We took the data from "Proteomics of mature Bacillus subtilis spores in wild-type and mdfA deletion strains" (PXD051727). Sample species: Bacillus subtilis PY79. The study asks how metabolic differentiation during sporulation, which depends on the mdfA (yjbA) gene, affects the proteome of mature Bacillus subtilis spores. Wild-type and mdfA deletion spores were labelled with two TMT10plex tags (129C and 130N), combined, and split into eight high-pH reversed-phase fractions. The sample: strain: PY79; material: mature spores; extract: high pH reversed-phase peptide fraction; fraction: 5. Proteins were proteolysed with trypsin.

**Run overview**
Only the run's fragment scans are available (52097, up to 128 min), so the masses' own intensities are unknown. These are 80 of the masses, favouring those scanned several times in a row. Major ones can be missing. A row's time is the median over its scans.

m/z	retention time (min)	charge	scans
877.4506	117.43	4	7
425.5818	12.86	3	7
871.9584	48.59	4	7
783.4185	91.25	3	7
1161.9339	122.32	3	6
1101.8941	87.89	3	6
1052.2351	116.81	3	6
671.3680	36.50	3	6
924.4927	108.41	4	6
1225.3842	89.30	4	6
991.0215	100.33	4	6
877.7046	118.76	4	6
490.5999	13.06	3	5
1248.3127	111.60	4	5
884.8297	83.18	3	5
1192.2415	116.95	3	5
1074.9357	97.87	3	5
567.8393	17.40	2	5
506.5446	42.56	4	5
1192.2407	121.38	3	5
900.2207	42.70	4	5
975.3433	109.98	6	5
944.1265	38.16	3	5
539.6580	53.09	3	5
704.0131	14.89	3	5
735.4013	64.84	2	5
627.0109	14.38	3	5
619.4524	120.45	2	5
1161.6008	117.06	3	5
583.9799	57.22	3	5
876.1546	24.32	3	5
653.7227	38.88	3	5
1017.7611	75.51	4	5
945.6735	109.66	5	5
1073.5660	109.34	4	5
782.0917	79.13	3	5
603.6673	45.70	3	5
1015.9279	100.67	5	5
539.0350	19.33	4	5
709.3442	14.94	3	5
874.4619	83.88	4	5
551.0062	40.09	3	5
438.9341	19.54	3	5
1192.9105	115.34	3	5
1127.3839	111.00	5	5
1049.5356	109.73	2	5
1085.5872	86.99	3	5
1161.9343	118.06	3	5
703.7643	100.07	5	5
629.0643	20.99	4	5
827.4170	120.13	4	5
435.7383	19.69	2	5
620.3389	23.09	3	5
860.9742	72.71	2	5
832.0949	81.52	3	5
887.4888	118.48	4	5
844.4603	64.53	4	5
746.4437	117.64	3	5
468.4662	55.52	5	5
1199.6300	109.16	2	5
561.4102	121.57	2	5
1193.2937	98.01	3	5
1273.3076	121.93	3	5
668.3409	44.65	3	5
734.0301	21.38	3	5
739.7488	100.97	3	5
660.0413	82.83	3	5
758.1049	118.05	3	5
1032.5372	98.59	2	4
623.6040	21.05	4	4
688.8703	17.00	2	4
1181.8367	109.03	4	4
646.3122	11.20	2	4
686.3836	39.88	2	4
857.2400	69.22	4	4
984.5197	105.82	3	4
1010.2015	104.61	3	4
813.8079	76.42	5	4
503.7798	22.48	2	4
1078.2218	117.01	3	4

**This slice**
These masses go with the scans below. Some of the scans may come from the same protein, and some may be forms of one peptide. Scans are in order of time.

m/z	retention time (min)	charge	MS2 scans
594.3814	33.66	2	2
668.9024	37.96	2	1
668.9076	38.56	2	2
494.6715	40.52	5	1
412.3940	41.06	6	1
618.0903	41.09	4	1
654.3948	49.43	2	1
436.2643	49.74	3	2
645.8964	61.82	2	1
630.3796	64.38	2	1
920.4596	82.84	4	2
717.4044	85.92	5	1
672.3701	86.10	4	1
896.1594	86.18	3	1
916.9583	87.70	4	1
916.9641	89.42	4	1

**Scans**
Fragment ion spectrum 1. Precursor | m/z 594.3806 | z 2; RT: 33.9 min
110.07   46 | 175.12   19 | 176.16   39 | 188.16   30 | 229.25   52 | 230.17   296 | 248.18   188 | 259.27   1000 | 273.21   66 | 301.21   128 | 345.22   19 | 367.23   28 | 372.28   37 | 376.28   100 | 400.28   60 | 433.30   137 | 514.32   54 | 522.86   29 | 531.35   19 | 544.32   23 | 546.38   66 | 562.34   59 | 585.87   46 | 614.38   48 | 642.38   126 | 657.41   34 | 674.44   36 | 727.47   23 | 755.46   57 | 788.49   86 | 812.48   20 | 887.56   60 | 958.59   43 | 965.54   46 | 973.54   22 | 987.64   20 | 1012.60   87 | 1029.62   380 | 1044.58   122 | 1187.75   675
Interpreted peaks: 376.28 = y1 +K[TMT6plex] | 433.30 = y2 +G | 546.38 = y3 +I | 674.44 = y4 +Q | 788.49 = y5 +N | 887.56 = y6 +V | 301.21 = b1 +[TMT6plex]-A | 400.28 = b2 +V | 514.32 = b3 +N | 642.38 = b4 +Q | 755.46 = b5 +I | 812.48 = b6 +G | 657.41 = y4-NH3 | 273.21 = a1 | 372.28 = a2 | 614.38 = a4 | 727.47 = a5 | 585.87 = prec-NH3^2 | 1187.75 = prec | 230.17 = cleaved tag
Candidate: [TMT6plex]-AVNQIGK[TMT6plex] - tentative, 50%; or [TMT6plex]-AVNQLGK[TMT6plex] - tentative, 50%
Leucine and isoleucine cannot be told apart here.
Protein: Uncharacterized oxidoreductase YkvO (ykvO, O31680) (or a close relative)

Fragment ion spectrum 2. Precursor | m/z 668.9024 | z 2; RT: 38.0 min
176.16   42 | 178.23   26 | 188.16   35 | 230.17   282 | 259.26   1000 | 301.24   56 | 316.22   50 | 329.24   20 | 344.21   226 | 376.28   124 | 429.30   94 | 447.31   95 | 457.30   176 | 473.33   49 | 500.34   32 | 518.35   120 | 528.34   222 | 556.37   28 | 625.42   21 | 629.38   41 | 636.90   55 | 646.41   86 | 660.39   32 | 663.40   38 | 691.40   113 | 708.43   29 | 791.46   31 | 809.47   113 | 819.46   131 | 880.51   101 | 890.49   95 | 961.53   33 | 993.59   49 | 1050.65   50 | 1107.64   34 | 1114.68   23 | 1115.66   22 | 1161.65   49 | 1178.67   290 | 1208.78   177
Interpreted peaks: 376.28 = y1 +K[TMT6plex] | 447.31 = y2 +A | 518.35 = y3 +A | 646.41 = y4 +Q | 809.47 = y5 +Y | 880.51 = y6 +A | 993.59 = y7 +L | 344.21 = b1 +[TMT6plex]-N | 457.30 = b2 +L | 528.34 = b3 +A | 691.40 = b4 +Y | 819.46 = b5 +Q | 890.49 = b6 +A | 961.53 = b7 +A | 629.38 = y4-NH3 | 316.22 = a1 | 429.30 = a2 | 500.34 = a3 | 663.40 = a4 | 791.46 = a5 | 660.39 = prec-NH3^2 | 230.17 = cleaved tag
Candidate: [TMT6plex]-NLAYQAAK[TMT6plex] - confident, 99%
Protein: 4-diphosphocytidyl-2-C-methyl-D-erythritol kinase (ispE, P37550)

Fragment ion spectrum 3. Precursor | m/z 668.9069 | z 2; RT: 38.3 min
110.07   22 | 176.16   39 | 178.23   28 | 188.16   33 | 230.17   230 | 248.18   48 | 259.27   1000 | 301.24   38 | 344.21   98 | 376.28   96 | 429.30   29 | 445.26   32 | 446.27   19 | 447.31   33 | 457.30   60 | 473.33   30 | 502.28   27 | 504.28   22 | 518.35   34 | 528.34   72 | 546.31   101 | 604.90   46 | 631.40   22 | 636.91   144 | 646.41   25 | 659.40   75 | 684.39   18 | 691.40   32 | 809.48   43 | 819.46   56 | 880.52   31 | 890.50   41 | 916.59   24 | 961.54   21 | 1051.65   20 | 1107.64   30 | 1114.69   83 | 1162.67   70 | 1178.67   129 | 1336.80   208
Same precursor as scan 2 and at about the same time. Shared peaks include that scan's b6, b7, y1, y2, y3, y4, y5 and y6.
Interpreted peaks: 376.28 = y1 +K[TMT6plex] | 447.31 = y2 +A | 518.35 = y3 +A | 646.41 = y4 +Q | 809.48 = y5 +Y | 880.52 = y6 +A | 344.21 = b1 +[TMT6plex]-N | 457.30 = b2 +L | 528.34 = b3 +A | 691.40 = b4 +Y | 819.46 = b5 +Q | 890.50 = b6 +A | 961.54 = b7 +A | 429.30 = a2 | 1336.80 = prec | 230.17 = cleaved tag
Candidate: [TMT6plex]-NLAYQAAK[TMT6plex] - fairly confident, 90%
Protein: 4-diphosphocytidyl-2-C-methyl-D-erythritol kinase (ispE, P37550)

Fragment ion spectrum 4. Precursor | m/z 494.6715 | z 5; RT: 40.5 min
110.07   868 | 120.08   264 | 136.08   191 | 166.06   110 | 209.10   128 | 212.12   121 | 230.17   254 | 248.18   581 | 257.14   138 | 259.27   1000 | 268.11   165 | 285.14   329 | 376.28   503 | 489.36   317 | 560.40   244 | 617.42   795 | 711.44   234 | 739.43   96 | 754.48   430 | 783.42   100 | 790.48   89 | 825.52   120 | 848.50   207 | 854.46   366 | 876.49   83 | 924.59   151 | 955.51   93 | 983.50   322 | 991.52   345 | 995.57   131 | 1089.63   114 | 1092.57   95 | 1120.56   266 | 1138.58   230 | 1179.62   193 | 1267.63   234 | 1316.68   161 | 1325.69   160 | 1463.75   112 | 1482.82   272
Interpreted peaks: 376.28 = y1 +K[TMT6plex] | 489.36 = y2 +L | 560.40 = y3 +A | 617.42 = y4 +G | 754.48 = y5 +H | 825.52 = y6 +A | 1089.63 = y8 +TY | 1138.58 = b8 | 1267.63 = b9 +E | 783.42 = y12-H2O^2 | 1463.75 = b11-H2O | 209.10 = int HA | 110.07 = imm(H) | 120.08 = imm(F) | 136.08 = imm(Y) | 230.17 = cleaved tag
Candidate: [TMT6plex]-FHALTSHDEITYAHGALK[TMT6plex] - confident, 99%
Protein: Fumarate hydratase class II (fumC, P07343)

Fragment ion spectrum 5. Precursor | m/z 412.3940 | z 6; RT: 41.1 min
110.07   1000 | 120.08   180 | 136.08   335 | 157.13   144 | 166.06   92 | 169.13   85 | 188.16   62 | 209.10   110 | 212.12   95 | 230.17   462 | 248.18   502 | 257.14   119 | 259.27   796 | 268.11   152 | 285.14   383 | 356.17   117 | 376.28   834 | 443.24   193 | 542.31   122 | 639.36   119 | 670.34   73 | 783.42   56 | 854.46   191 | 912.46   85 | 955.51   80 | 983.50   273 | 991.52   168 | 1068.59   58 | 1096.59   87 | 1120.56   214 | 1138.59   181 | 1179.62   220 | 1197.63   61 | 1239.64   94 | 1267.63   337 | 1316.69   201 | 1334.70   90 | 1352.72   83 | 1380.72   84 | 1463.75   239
The same neutral mass as scan 4, in a different charge state. Recurring here: scan 4's b8, b9 and y1.
Interpreted peaks: 376.28 = y1 +K[TMT6plex] | 1138.59 = b8 | 1267.63 = b9 +E | 1380.72 = b10 +I | 783.42 = y12-H2O^2 | 1120.56 = b8-H2O | 1463.75 = b11-H2O | 1239.64 = a9 | 1352.72 = a10 | 110.07 = imm(H) | 120.08 = imm(F) | 136.08 = imm(Y) | 230.17 = cleaved tag
Candidate: [TMT6plex]-FHALTSHDEITYAHGALK[TMT6plex] - tentative, 60%
Protein: Fumarate hydratase class II (fumC, P07343), if the peptide is right

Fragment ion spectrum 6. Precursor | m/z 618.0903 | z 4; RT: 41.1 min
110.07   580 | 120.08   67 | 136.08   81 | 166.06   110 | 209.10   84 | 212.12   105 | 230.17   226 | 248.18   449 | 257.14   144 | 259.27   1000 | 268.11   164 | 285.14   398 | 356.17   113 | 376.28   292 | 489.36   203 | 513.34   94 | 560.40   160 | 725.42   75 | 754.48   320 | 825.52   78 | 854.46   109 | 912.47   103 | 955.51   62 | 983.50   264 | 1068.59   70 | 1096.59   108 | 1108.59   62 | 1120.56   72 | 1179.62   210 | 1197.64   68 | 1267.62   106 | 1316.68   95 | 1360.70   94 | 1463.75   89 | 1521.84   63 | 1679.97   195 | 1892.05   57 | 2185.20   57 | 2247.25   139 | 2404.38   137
The same neutral mass as scan 4, at another charge. The peaks in common include scan 4's b9, y1, y2, y3, y5 and y6.
Interpreted peaks: 376.28 = y1 +K[TMT6plex] | 489.36 = y2 +L | 560.40 = y3 +A | 754.48 = y5 +HG | 825.52 = y6 +A | 1267.62 = b9 | 1463.75 = b11-H2O | 110.07 = imm(H) | 120.08 = imm(F) | 136.08 = imm(Y) | 230.17 = cleaved tag
Candidate: [TMT6plex]-FHALTSHDEITYAHGALK[TMT6plex] - fairly confident, 90%
Protein: Fumarate hydratase class II (fumC, P07343)

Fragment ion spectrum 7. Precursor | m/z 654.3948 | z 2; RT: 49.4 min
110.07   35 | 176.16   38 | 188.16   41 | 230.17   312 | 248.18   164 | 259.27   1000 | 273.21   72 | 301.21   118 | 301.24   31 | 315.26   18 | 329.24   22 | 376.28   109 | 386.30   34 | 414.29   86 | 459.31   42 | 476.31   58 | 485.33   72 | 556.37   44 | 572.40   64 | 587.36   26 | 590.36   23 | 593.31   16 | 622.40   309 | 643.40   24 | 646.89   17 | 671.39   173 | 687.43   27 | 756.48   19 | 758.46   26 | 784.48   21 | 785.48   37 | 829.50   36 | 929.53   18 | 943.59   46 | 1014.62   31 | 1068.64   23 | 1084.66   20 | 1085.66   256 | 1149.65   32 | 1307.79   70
Interpreted peaks: 376.28 = y1 +K[TMT6plex] | 301.21 = b1 +[TMT6plex]-A | 414.29 = b2 +L | 485.33 = b3 +A | 556.37 = b4 +A | 671.39 = b5 +D | 784.48 = b6 +L | 459.31 = y2-CH4SO | 572.40 = y3-CH4SO | 687.43 = y4-CH4SO | 758.46 = y5-CH4SO | 829.50 = y6-CH4SO | 273.21 = a1 | 386.30 = a2 | 643.40 = a5 | 756.48 = a6 | 230.17 = cleaved tag | 785.48 = b6 iso1
Candidate: [TMT6plex]-ALAADLM[Oxidation]K[TMT6plex] via the M+1 peak - confident, 99%
Protein: Fumarate hydratase class II (fumC, P07343)

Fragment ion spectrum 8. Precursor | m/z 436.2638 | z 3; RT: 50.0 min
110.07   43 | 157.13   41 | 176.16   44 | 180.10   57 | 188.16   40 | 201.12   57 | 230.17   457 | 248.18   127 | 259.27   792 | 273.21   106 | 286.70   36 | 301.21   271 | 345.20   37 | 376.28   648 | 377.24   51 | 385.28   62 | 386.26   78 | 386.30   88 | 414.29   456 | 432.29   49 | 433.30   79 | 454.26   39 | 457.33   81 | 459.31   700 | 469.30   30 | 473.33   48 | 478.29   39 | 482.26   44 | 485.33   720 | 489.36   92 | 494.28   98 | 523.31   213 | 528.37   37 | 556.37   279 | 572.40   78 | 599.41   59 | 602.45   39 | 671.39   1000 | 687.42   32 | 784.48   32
Interpreted peaks: 376.28 = y1 +K[TMT6plex] | 523.31 = y2 +M[Oxidation] | 301.21 = b1 +[TMT6plex]-A | 414.29 = b2 +L | 485.33 = b3 +A | 556.37 = b4 +A | 671.39 = b5 +D | 784.48 = b6 +L | 459.31 = y2-CH4SO | 572.40 = y3-CH4SO | 687.42 = y4-CH4SO | 273.21 = a1 | 386.30 = a2 | 457.33 = a3 | 528.37 = a4 | 230.17 = cleaved tag
Candidate: [TMT6plex]-ALAADLM[Oxidation]K[TMT6plex] - confident, 99%
Protein: Fumarate hydratase class II (fumC, P07343)

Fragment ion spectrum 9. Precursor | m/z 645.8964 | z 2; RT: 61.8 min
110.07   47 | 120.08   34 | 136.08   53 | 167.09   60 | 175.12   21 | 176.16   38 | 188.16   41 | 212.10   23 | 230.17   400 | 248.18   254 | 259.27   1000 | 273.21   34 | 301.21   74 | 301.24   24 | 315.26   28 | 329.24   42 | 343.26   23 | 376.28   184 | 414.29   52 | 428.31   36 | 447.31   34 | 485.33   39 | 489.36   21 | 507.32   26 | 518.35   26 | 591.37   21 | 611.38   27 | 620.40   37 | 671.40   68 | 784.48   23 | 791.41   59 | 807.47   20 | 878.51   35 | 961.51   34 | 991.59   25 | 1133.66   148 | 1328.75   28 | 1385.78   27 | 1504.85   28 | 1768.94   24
Compared with scan 8, this peptide measures about 15.99 Da lighter. Recurring here: that scan's b1, b2, b3, b5, b6 and y1. Moved by the same mass: scan 8's y2 to 507.32.
Interpreted peaks: 376.28 = y1 +K[TMT6plex] | 507.32 = y2 +M | 620.40 = y3 +L | 301.21 = b1 +[TMT6plex]-A | 414.29 = b2 +L | 485.33 = b3 +A | 671.40 = b5 +AD | 784.48 = b6 +L | 273.21 = a1 | 230.17 = cleaved tag
Candidate: [TMT6plex]-ALAADLMK[TMT6plex] - confident, 99%
Protein: Fumarate hydratase class II (fumC, P07343)

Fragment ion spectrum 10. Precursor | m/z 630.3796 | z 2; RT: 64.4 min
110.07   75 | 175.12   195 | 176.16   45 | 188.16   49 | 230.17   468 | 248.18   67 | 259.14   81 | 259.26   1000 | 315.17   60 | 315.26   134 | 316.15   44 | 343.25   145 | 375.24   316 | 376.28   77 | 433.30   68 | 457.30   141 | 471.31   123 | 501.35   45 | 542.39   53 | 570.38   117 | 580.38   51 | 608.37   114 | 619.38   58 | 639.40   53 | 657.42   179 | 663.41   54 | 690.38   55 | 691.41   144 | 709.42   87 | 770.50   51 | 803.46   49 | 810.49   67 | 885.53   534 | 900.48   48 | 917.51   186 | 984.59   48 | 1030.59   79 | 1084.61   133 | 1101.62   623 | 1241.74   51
Interpreted peaks: 175.12 = y1 +R | 375.24 = y3 +VT | 690.38 = y6 +SLD | 803.46 = y7 +L | 917.51 = y8 +N | 343.25 = b1 +[TMT6plex]-I | 457.30 = b2 +N | 570.38 = b3 +L | 657.42 = b4 +S | 770.50 = b5 +L | 885.53 = b6 +D | 984.59 = b7 +V | 259.14 = y2-NH3 | 900.48 = y8-NH3 | 639.40 = b4-H2O | 315.26 = a1 | 542.39 = a3 | 315.17 = int NLS | 316.15 = int SLD | 230.17 = cleaved tag
Candidate: [TMT6plex]-INLSLDVTR - confident, 99%
Protein: 4-diphosphocytidyl-2-C-methyl-D-erythritol kinase (ispE, P37550)

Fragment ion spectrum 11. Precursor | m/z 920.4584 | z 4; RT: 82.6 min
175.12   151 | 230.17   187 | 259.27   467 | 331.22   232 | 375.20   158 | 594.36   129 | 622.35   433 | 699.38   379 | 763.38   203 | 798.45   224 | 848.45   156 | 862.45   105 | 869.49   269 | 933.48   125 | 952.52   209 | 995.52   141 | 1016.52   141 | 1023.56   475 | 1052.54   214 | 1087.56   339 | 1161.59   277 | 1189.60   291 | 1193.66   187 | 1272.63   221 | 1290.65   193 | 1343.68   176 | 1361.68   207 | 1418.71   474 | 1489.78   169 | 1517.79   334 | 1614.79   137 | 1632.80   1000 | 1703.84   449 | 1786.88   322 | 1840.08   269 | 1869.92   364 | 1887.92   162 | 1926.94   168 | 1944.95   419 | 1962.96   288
Interpreted peaks: 175.12 = y1 +R | 375.20 = y3 +AE | 763.38 = y7 | 862.45 = y8 +V | 933.48 = y9 +A | 331.22 = b1 +[TMT6plex]-T | 622.35 = b4 +PGH | 848.45 = b6 +PE | 995.52 = b7 +F | 1052.54 = b8 +G | 1189.60 = b9 +H | 1290.65 = b10 +T | 1361.68 = b11 +A | 1418.71 = b12 +G | 1517.79 = b13 +V | 1632.80 = b14 +D | 1703.84 = b15 +A | 1962.96 = b18 +TTG | 699.38 = y7-CH4SO | 798.45 = y8-CH4SO | 869.49 = y9-CH4SO | 1016.52 = y10-CH4SO | 1087.56 = y11-CH4SO | 1272.63 = b10-H2O | 1343.68 = b11-H2O | 1614.79 = b14-H2O | 1786.88 = b16-H2O | 1887.92 = b17-H2O | 1944.95 = b18-H2O | 594.36 = a4 | 1489.78 = a13 | 230.17 = cleaved tag
Candidate: [TMT6plex]-TPGHPEFGHTAGVDATTGPLGQGIAM[Oxidation]AVGM[Oxidation]AIAER - confident, 99%
Protein: Transketolase (tkt, P45694)

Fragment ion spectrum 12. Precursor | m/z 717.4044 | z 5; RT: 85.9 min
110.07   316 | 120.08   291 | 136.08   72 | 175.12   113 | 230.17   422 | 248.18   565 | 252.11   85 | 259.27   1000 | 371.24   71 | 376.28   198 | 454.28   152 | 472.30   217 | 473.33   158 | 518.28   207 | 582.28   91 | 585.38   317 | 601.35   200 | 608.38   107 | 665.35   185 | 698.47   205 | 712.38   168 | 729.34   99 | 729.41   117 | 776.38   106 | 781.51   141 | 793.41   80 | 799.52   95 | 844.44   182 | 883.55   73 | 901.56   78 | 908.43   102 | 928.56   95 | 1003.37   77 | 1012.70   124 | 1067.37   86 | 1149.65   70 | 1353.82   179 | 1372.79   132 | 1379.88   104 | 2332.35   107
Interpreted peaks: 376.28 = y1 +K[TMT6plex] | 473.33 = y2 +P | 472.30 = b2 +[TMT6plex]-LE | 585.38 = b3 +L | 698.47 = b4 +L | 799.52 = b5 +T | 928.56 = b6 +E | 1012.70 = y5-CH4SO | 1353.82 = y8-CH4SO | 781.51 = b5-H2O | 120.08 = imm(F) | 230.17 = cleaved tag
Candidate: [TMT6plex]-LELLTEEQFNEMVK[TMT6plex]PEDM[Oxidation]VK[TMT6plex]PK[TMT6plex] via the M+3 peak - tentative, 55%; or [TMT6plex]-LELLTEEQFNEM[Oxidation]VK[TMT6plex]PEDMVK[TMT6plex]PK[TMT6plex] via the M+3 peak - doubtful, 25%
Positional isomers that this scan does not fully resolve.
Protein: Fumarate hydratase class II (fumC, P07343)

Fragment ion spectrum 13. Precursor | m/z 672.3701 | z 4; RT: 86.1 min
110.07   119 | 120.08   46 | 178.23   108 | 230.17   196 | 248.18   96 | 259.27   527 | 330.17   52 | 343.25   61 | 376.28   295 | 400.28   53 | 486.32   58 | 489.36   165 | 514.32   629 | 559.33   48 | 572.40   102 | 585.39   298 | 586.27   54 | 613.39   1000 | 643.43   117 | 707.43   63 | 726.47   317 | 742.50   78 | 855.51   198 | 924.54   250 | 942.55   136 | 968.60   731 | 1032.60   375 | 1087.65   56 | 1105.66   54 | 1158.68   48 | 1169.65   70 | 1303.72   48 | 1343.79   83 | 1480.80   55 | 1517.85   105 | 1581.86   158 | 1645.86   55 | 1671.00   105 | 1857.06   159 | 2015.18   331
Interpreted peaks: 376.28 = y1 +K[TMT6plex] | 489.36 = y2 +I | 707.43 = y4 +AM[Oxidation] | 1032.60 = y7 +PEV | 1169.65 = y8 +H | 1645.86 = y12 | 343.25 = b1 +[TMT6plex]-L | 400.28 = b2 +G | 514.32 = b3 +N | 613.39 = b4 +V | 726.47 = b5 +L | 855.51 = b6 +E | 942.55 = b7 +S | 572.40 = y3-CH4SO | 643.43 = y4-CH4SO | 742.50 = y5-CH4SO | 968.60 = y7-CH4SO | 1105.66 = y8-CH4SO | 1480.80 = y11-CH4SO | 1581.86 = y12-CH4SO | 924.54 = b7-H2O | 486.32 = a3 | 585.39 = a4 | 330.17 = int LES | 110.07 = imm(H) | 230.17 = cleaved tag
Candidate: [TMT6plex]-LGNVLESVTLDM[Oxidation]HPEVAM[Oxidation]IK[TMT6plex] - confident, 99%
Protein: 4-diphosphocytidyl-2-C-methyl-D-erythritol kinase (ispE, P37550)

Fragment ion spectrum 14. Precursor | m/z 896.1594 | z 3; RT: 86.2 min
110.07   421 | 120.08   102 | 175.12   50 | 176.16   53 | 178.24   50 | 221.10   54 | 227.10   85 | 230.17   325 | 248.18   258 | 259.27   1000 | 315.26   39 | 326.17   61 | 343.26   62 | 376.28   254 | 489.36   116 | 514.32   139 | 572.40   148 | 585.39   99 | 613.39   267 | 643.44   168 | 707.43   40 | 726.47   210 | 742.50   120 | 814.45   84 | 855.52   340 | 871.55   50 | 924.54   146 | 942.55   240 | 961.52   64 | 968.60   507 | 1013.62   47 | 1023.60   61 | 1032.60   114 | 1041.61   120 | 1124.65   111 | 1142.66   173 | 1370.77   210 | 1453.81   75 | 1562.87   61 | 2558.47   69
Same neutral mass as scan 13, at another charge and at about the same time. The peaks in common include scan 13's b4, b5, b6, b7, y1, y2, y4 and y7.
Interpreted peaks: 376.28 = y1 +K[TMT6plex] | 489.36 = y2 +I | 707.43 = y4 +AM[Oxidation] | 1032.60 = y7 +PEV | 343.26 = b1 +[TMT6plex]-L | 514.32 = b3 +GN | 613.39 = b4 +V | 726.47 = b5 +L | 855.52 = b6 +E | 942.55 = b7 +S | 1041.61 = b8 +V | 1142.66 = b9 +T | 1370.77 = b11 +LD | 572.40 = y3-CH4SO | 643.44 = y4-CH4SO | 742.50 = y5-CH4SO | 871.55 = y6-CH4SO | 968.60 = y7-CH4SO | 924.54 = b7-H2O | 1023.60 = b8-H2O | 1124.65 = b9-H2O | 1453.81 = b12-CH4SO | 315.26 = a1 | 585.39 = a4 | 1013.62 = a8 | 227.10 = int PE | 326.17 = int PEV | 110.07 = imm(H) | 230.17 = cleaved tag
Candidate: [TMT6plex]-LGNVLESVTLDM[Oxidation]HPEVAM[Oxidation]IK[TMT6plex] - confident, 99%
Protein: 4-diphosphocytidyl-2-C-methyl-D-erythritol kinase (ispE, P37550)

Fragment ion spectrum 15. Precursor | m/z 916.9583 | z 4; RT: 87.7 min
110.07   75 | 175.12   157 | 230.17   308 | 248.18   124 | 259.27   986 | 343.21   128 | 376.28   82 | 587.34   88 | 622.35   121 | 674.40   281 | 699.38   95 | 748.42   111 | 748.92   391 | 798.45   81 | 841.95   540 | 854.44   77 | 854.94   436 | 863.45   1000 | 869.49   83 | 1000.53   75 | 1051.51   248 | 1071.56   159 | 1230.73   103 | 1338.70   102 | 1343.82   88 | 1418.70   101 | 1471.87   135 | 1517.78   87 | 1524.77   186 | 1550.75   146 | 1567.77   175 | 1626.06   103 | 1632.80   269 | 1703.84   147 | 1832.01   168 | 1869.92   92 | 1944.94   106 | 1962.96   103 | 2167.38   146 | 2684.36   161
Interpreted peaks: 175.12 = y1 +R | 622.35 = b4 | 1418.70 = b12 | 1517.78 = b13 +V | 1632.80 = b14 +D | 1703.84 = b15 +A | 1962.96 = b18 +TTG | 1000.53 = y10-CH4SO | 1071.56 = y11-CH4SO | 1944.94 = b18-H2O | 110.07 = imm(H) | 230.17 = cleaved tag
Candidate: [TMT6plex]-TPGHPEFGHTAGVDATTGPLGQGIAM[Oxidation]AVGMAIAER via the M+2 peak - doubtful, 25%; or [TMT6plex]-TPGHPEFGHTAGVDATTGPLGQGIAMAVGM[Oxidation]AIAER via the M+2 peak - doubtful, 20%; or [TMT6plex]-TPGHPEFGHTAGVDATTGPLGQ[Deamidated]GIAMAVGM[Oxidation]AIAER via the M+1 peak - doubtful, 15%
Protein: Transketolase (tkt, P45694), if the peptide is right

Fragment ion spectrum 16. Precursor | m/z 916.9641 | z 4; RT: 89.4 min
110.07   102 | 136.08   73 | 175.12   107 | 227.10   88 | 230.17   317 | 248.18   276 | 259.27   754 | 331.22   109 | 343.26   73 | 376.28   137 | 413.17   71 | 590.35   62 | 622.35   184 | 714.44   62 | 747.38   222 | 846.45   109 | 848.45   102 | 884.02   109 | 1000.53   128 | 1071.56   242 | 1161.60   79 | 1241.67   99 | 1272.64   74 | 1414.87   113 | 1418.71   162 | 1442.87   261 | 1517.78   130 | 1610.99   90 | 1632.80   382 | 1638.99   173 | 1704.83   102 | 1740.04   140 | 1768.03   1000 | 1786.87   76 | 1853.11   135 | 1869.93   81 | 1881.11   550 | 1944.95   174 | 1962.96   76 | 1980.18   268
Interpreted peaks: 175.12 = y1 +R | 747.38 = y7 | 846.45 = y8 +V | 331.22 = b1 +[TMT6plex]-T | 622.35 = b4 +PGH | 848.45 = b6 +PE | 1418.71 = b12 | 1517.78 = b13 +V | 1632.80 = b14 +D | 1962.96 = b18 | 1000.53 = y10-CH4SO | 1071.56 = y11-CH4SO | 1241.67 = y13-CH4SO | 1272.64 = b10-H2O | 1786.87 = b16-H2O | 1944.95 = b18-H2O | 110.07 = imm(H) | 230.17 = cleaved tag
Candidate: [TMT6plex]-TPGHPEFGHTAGVDATTGPLGQGIAM[Oxidation]AVGMAIAER via the M+2 peak - fairly confident, 90%
Protein: Transketolase (tkt, P45694)

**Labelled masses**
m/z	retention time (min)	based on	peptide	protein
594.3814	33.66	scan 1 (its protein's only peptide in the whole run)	[TMT6plex]-AVNQIGK[TMT6plex] (I or L uncertain)	ykvO (or a close relative) (rests on one peptide)
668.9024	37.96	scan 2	[TMT6plex]-NLAYQAAK[TMT6plex]	ispE
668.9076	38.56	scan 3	[TMT6plex]-NLAYQAAK[TMT6plex]	ispE
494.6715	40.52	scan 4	[TMT6plex]-FHALTSHDEITYAHGALK[TMT6plex]	fumC
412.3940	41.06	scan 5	[TMT6plex]-FHALTSHDEITYAHGALK[TMT6plex] (uncertain)	fumC, if the peptide is right
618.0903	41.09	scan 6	[TMT6plex]-FHALTSHDEITYAHGALK[TMT6plex]	fumC
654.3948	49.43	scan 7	[TMT6plex]-ALAADLM[Oxidation]K[TMT6plex] via the M+1 peak	fumC
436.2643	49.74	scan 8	[TMT6plex]-ALAADLM[Oxidation]K[TMT6plex]	fumC
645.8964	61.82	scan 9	[TMT6plex]-ALAADLMK[TMT6plex]	fumC
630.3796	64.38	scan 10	[TMT6plex]-INLSLDVTR	ispE
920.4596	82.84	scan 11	[TMT6plex]-TPGHPEFGHTAGVDATTGPLGQGIAM[Oxidation]AVGM[Oxidation]AIAER	tkt
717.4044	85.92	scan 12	[TMT6plex]-LELLTEEQFNEMVK[TMT6plex]PEDM[Oxidation]VK[TMT6plex]PK[TMT6plex] via the M+3 peak (site uncertain)	fumC
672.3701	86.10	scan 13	[TMT6plex]-LGNVLESVTLDM[Oxidation]HPEVAM[Oxidation]IK[TMT6plex]	ispE
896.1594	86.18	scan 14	[TMT6plex]-LGNVLESVTLDM[Oxidation]HPEVAM[Oxidation]IK[TMT6plex]	ispE
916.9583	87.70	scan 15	[TMT6plex]-TPGHPEFGHTAGVDATTGPLGQGIAM[Oxidation]AVGMAIAER via the M+2 peak (only a guess)	tkt, if the peptide is right
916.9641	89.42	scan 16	[TMT6plex]-TPGHPEFGHTAGVDATTGPLGQGIAM[Oxidation]AVGMAIAER via the M+2 peak	tkt

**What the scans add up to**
- Scans 2, 3, 10, 13 and 14: 3 peptides of 4-diphosphocytidyl-2-C-methyl-D-erythritol kinase (ispE, P37550). These scans cover residues 11-19, 66-73 and 213-232 of its 289 residues.
- Scans 4, 6, 7, 8, 9 and 12: 3 peptides of Fumarate hydratase class II (fumC, P07343). These scans cover residues 263-288 and 440-461 of its 462 residues. Scan 5 may belong here too.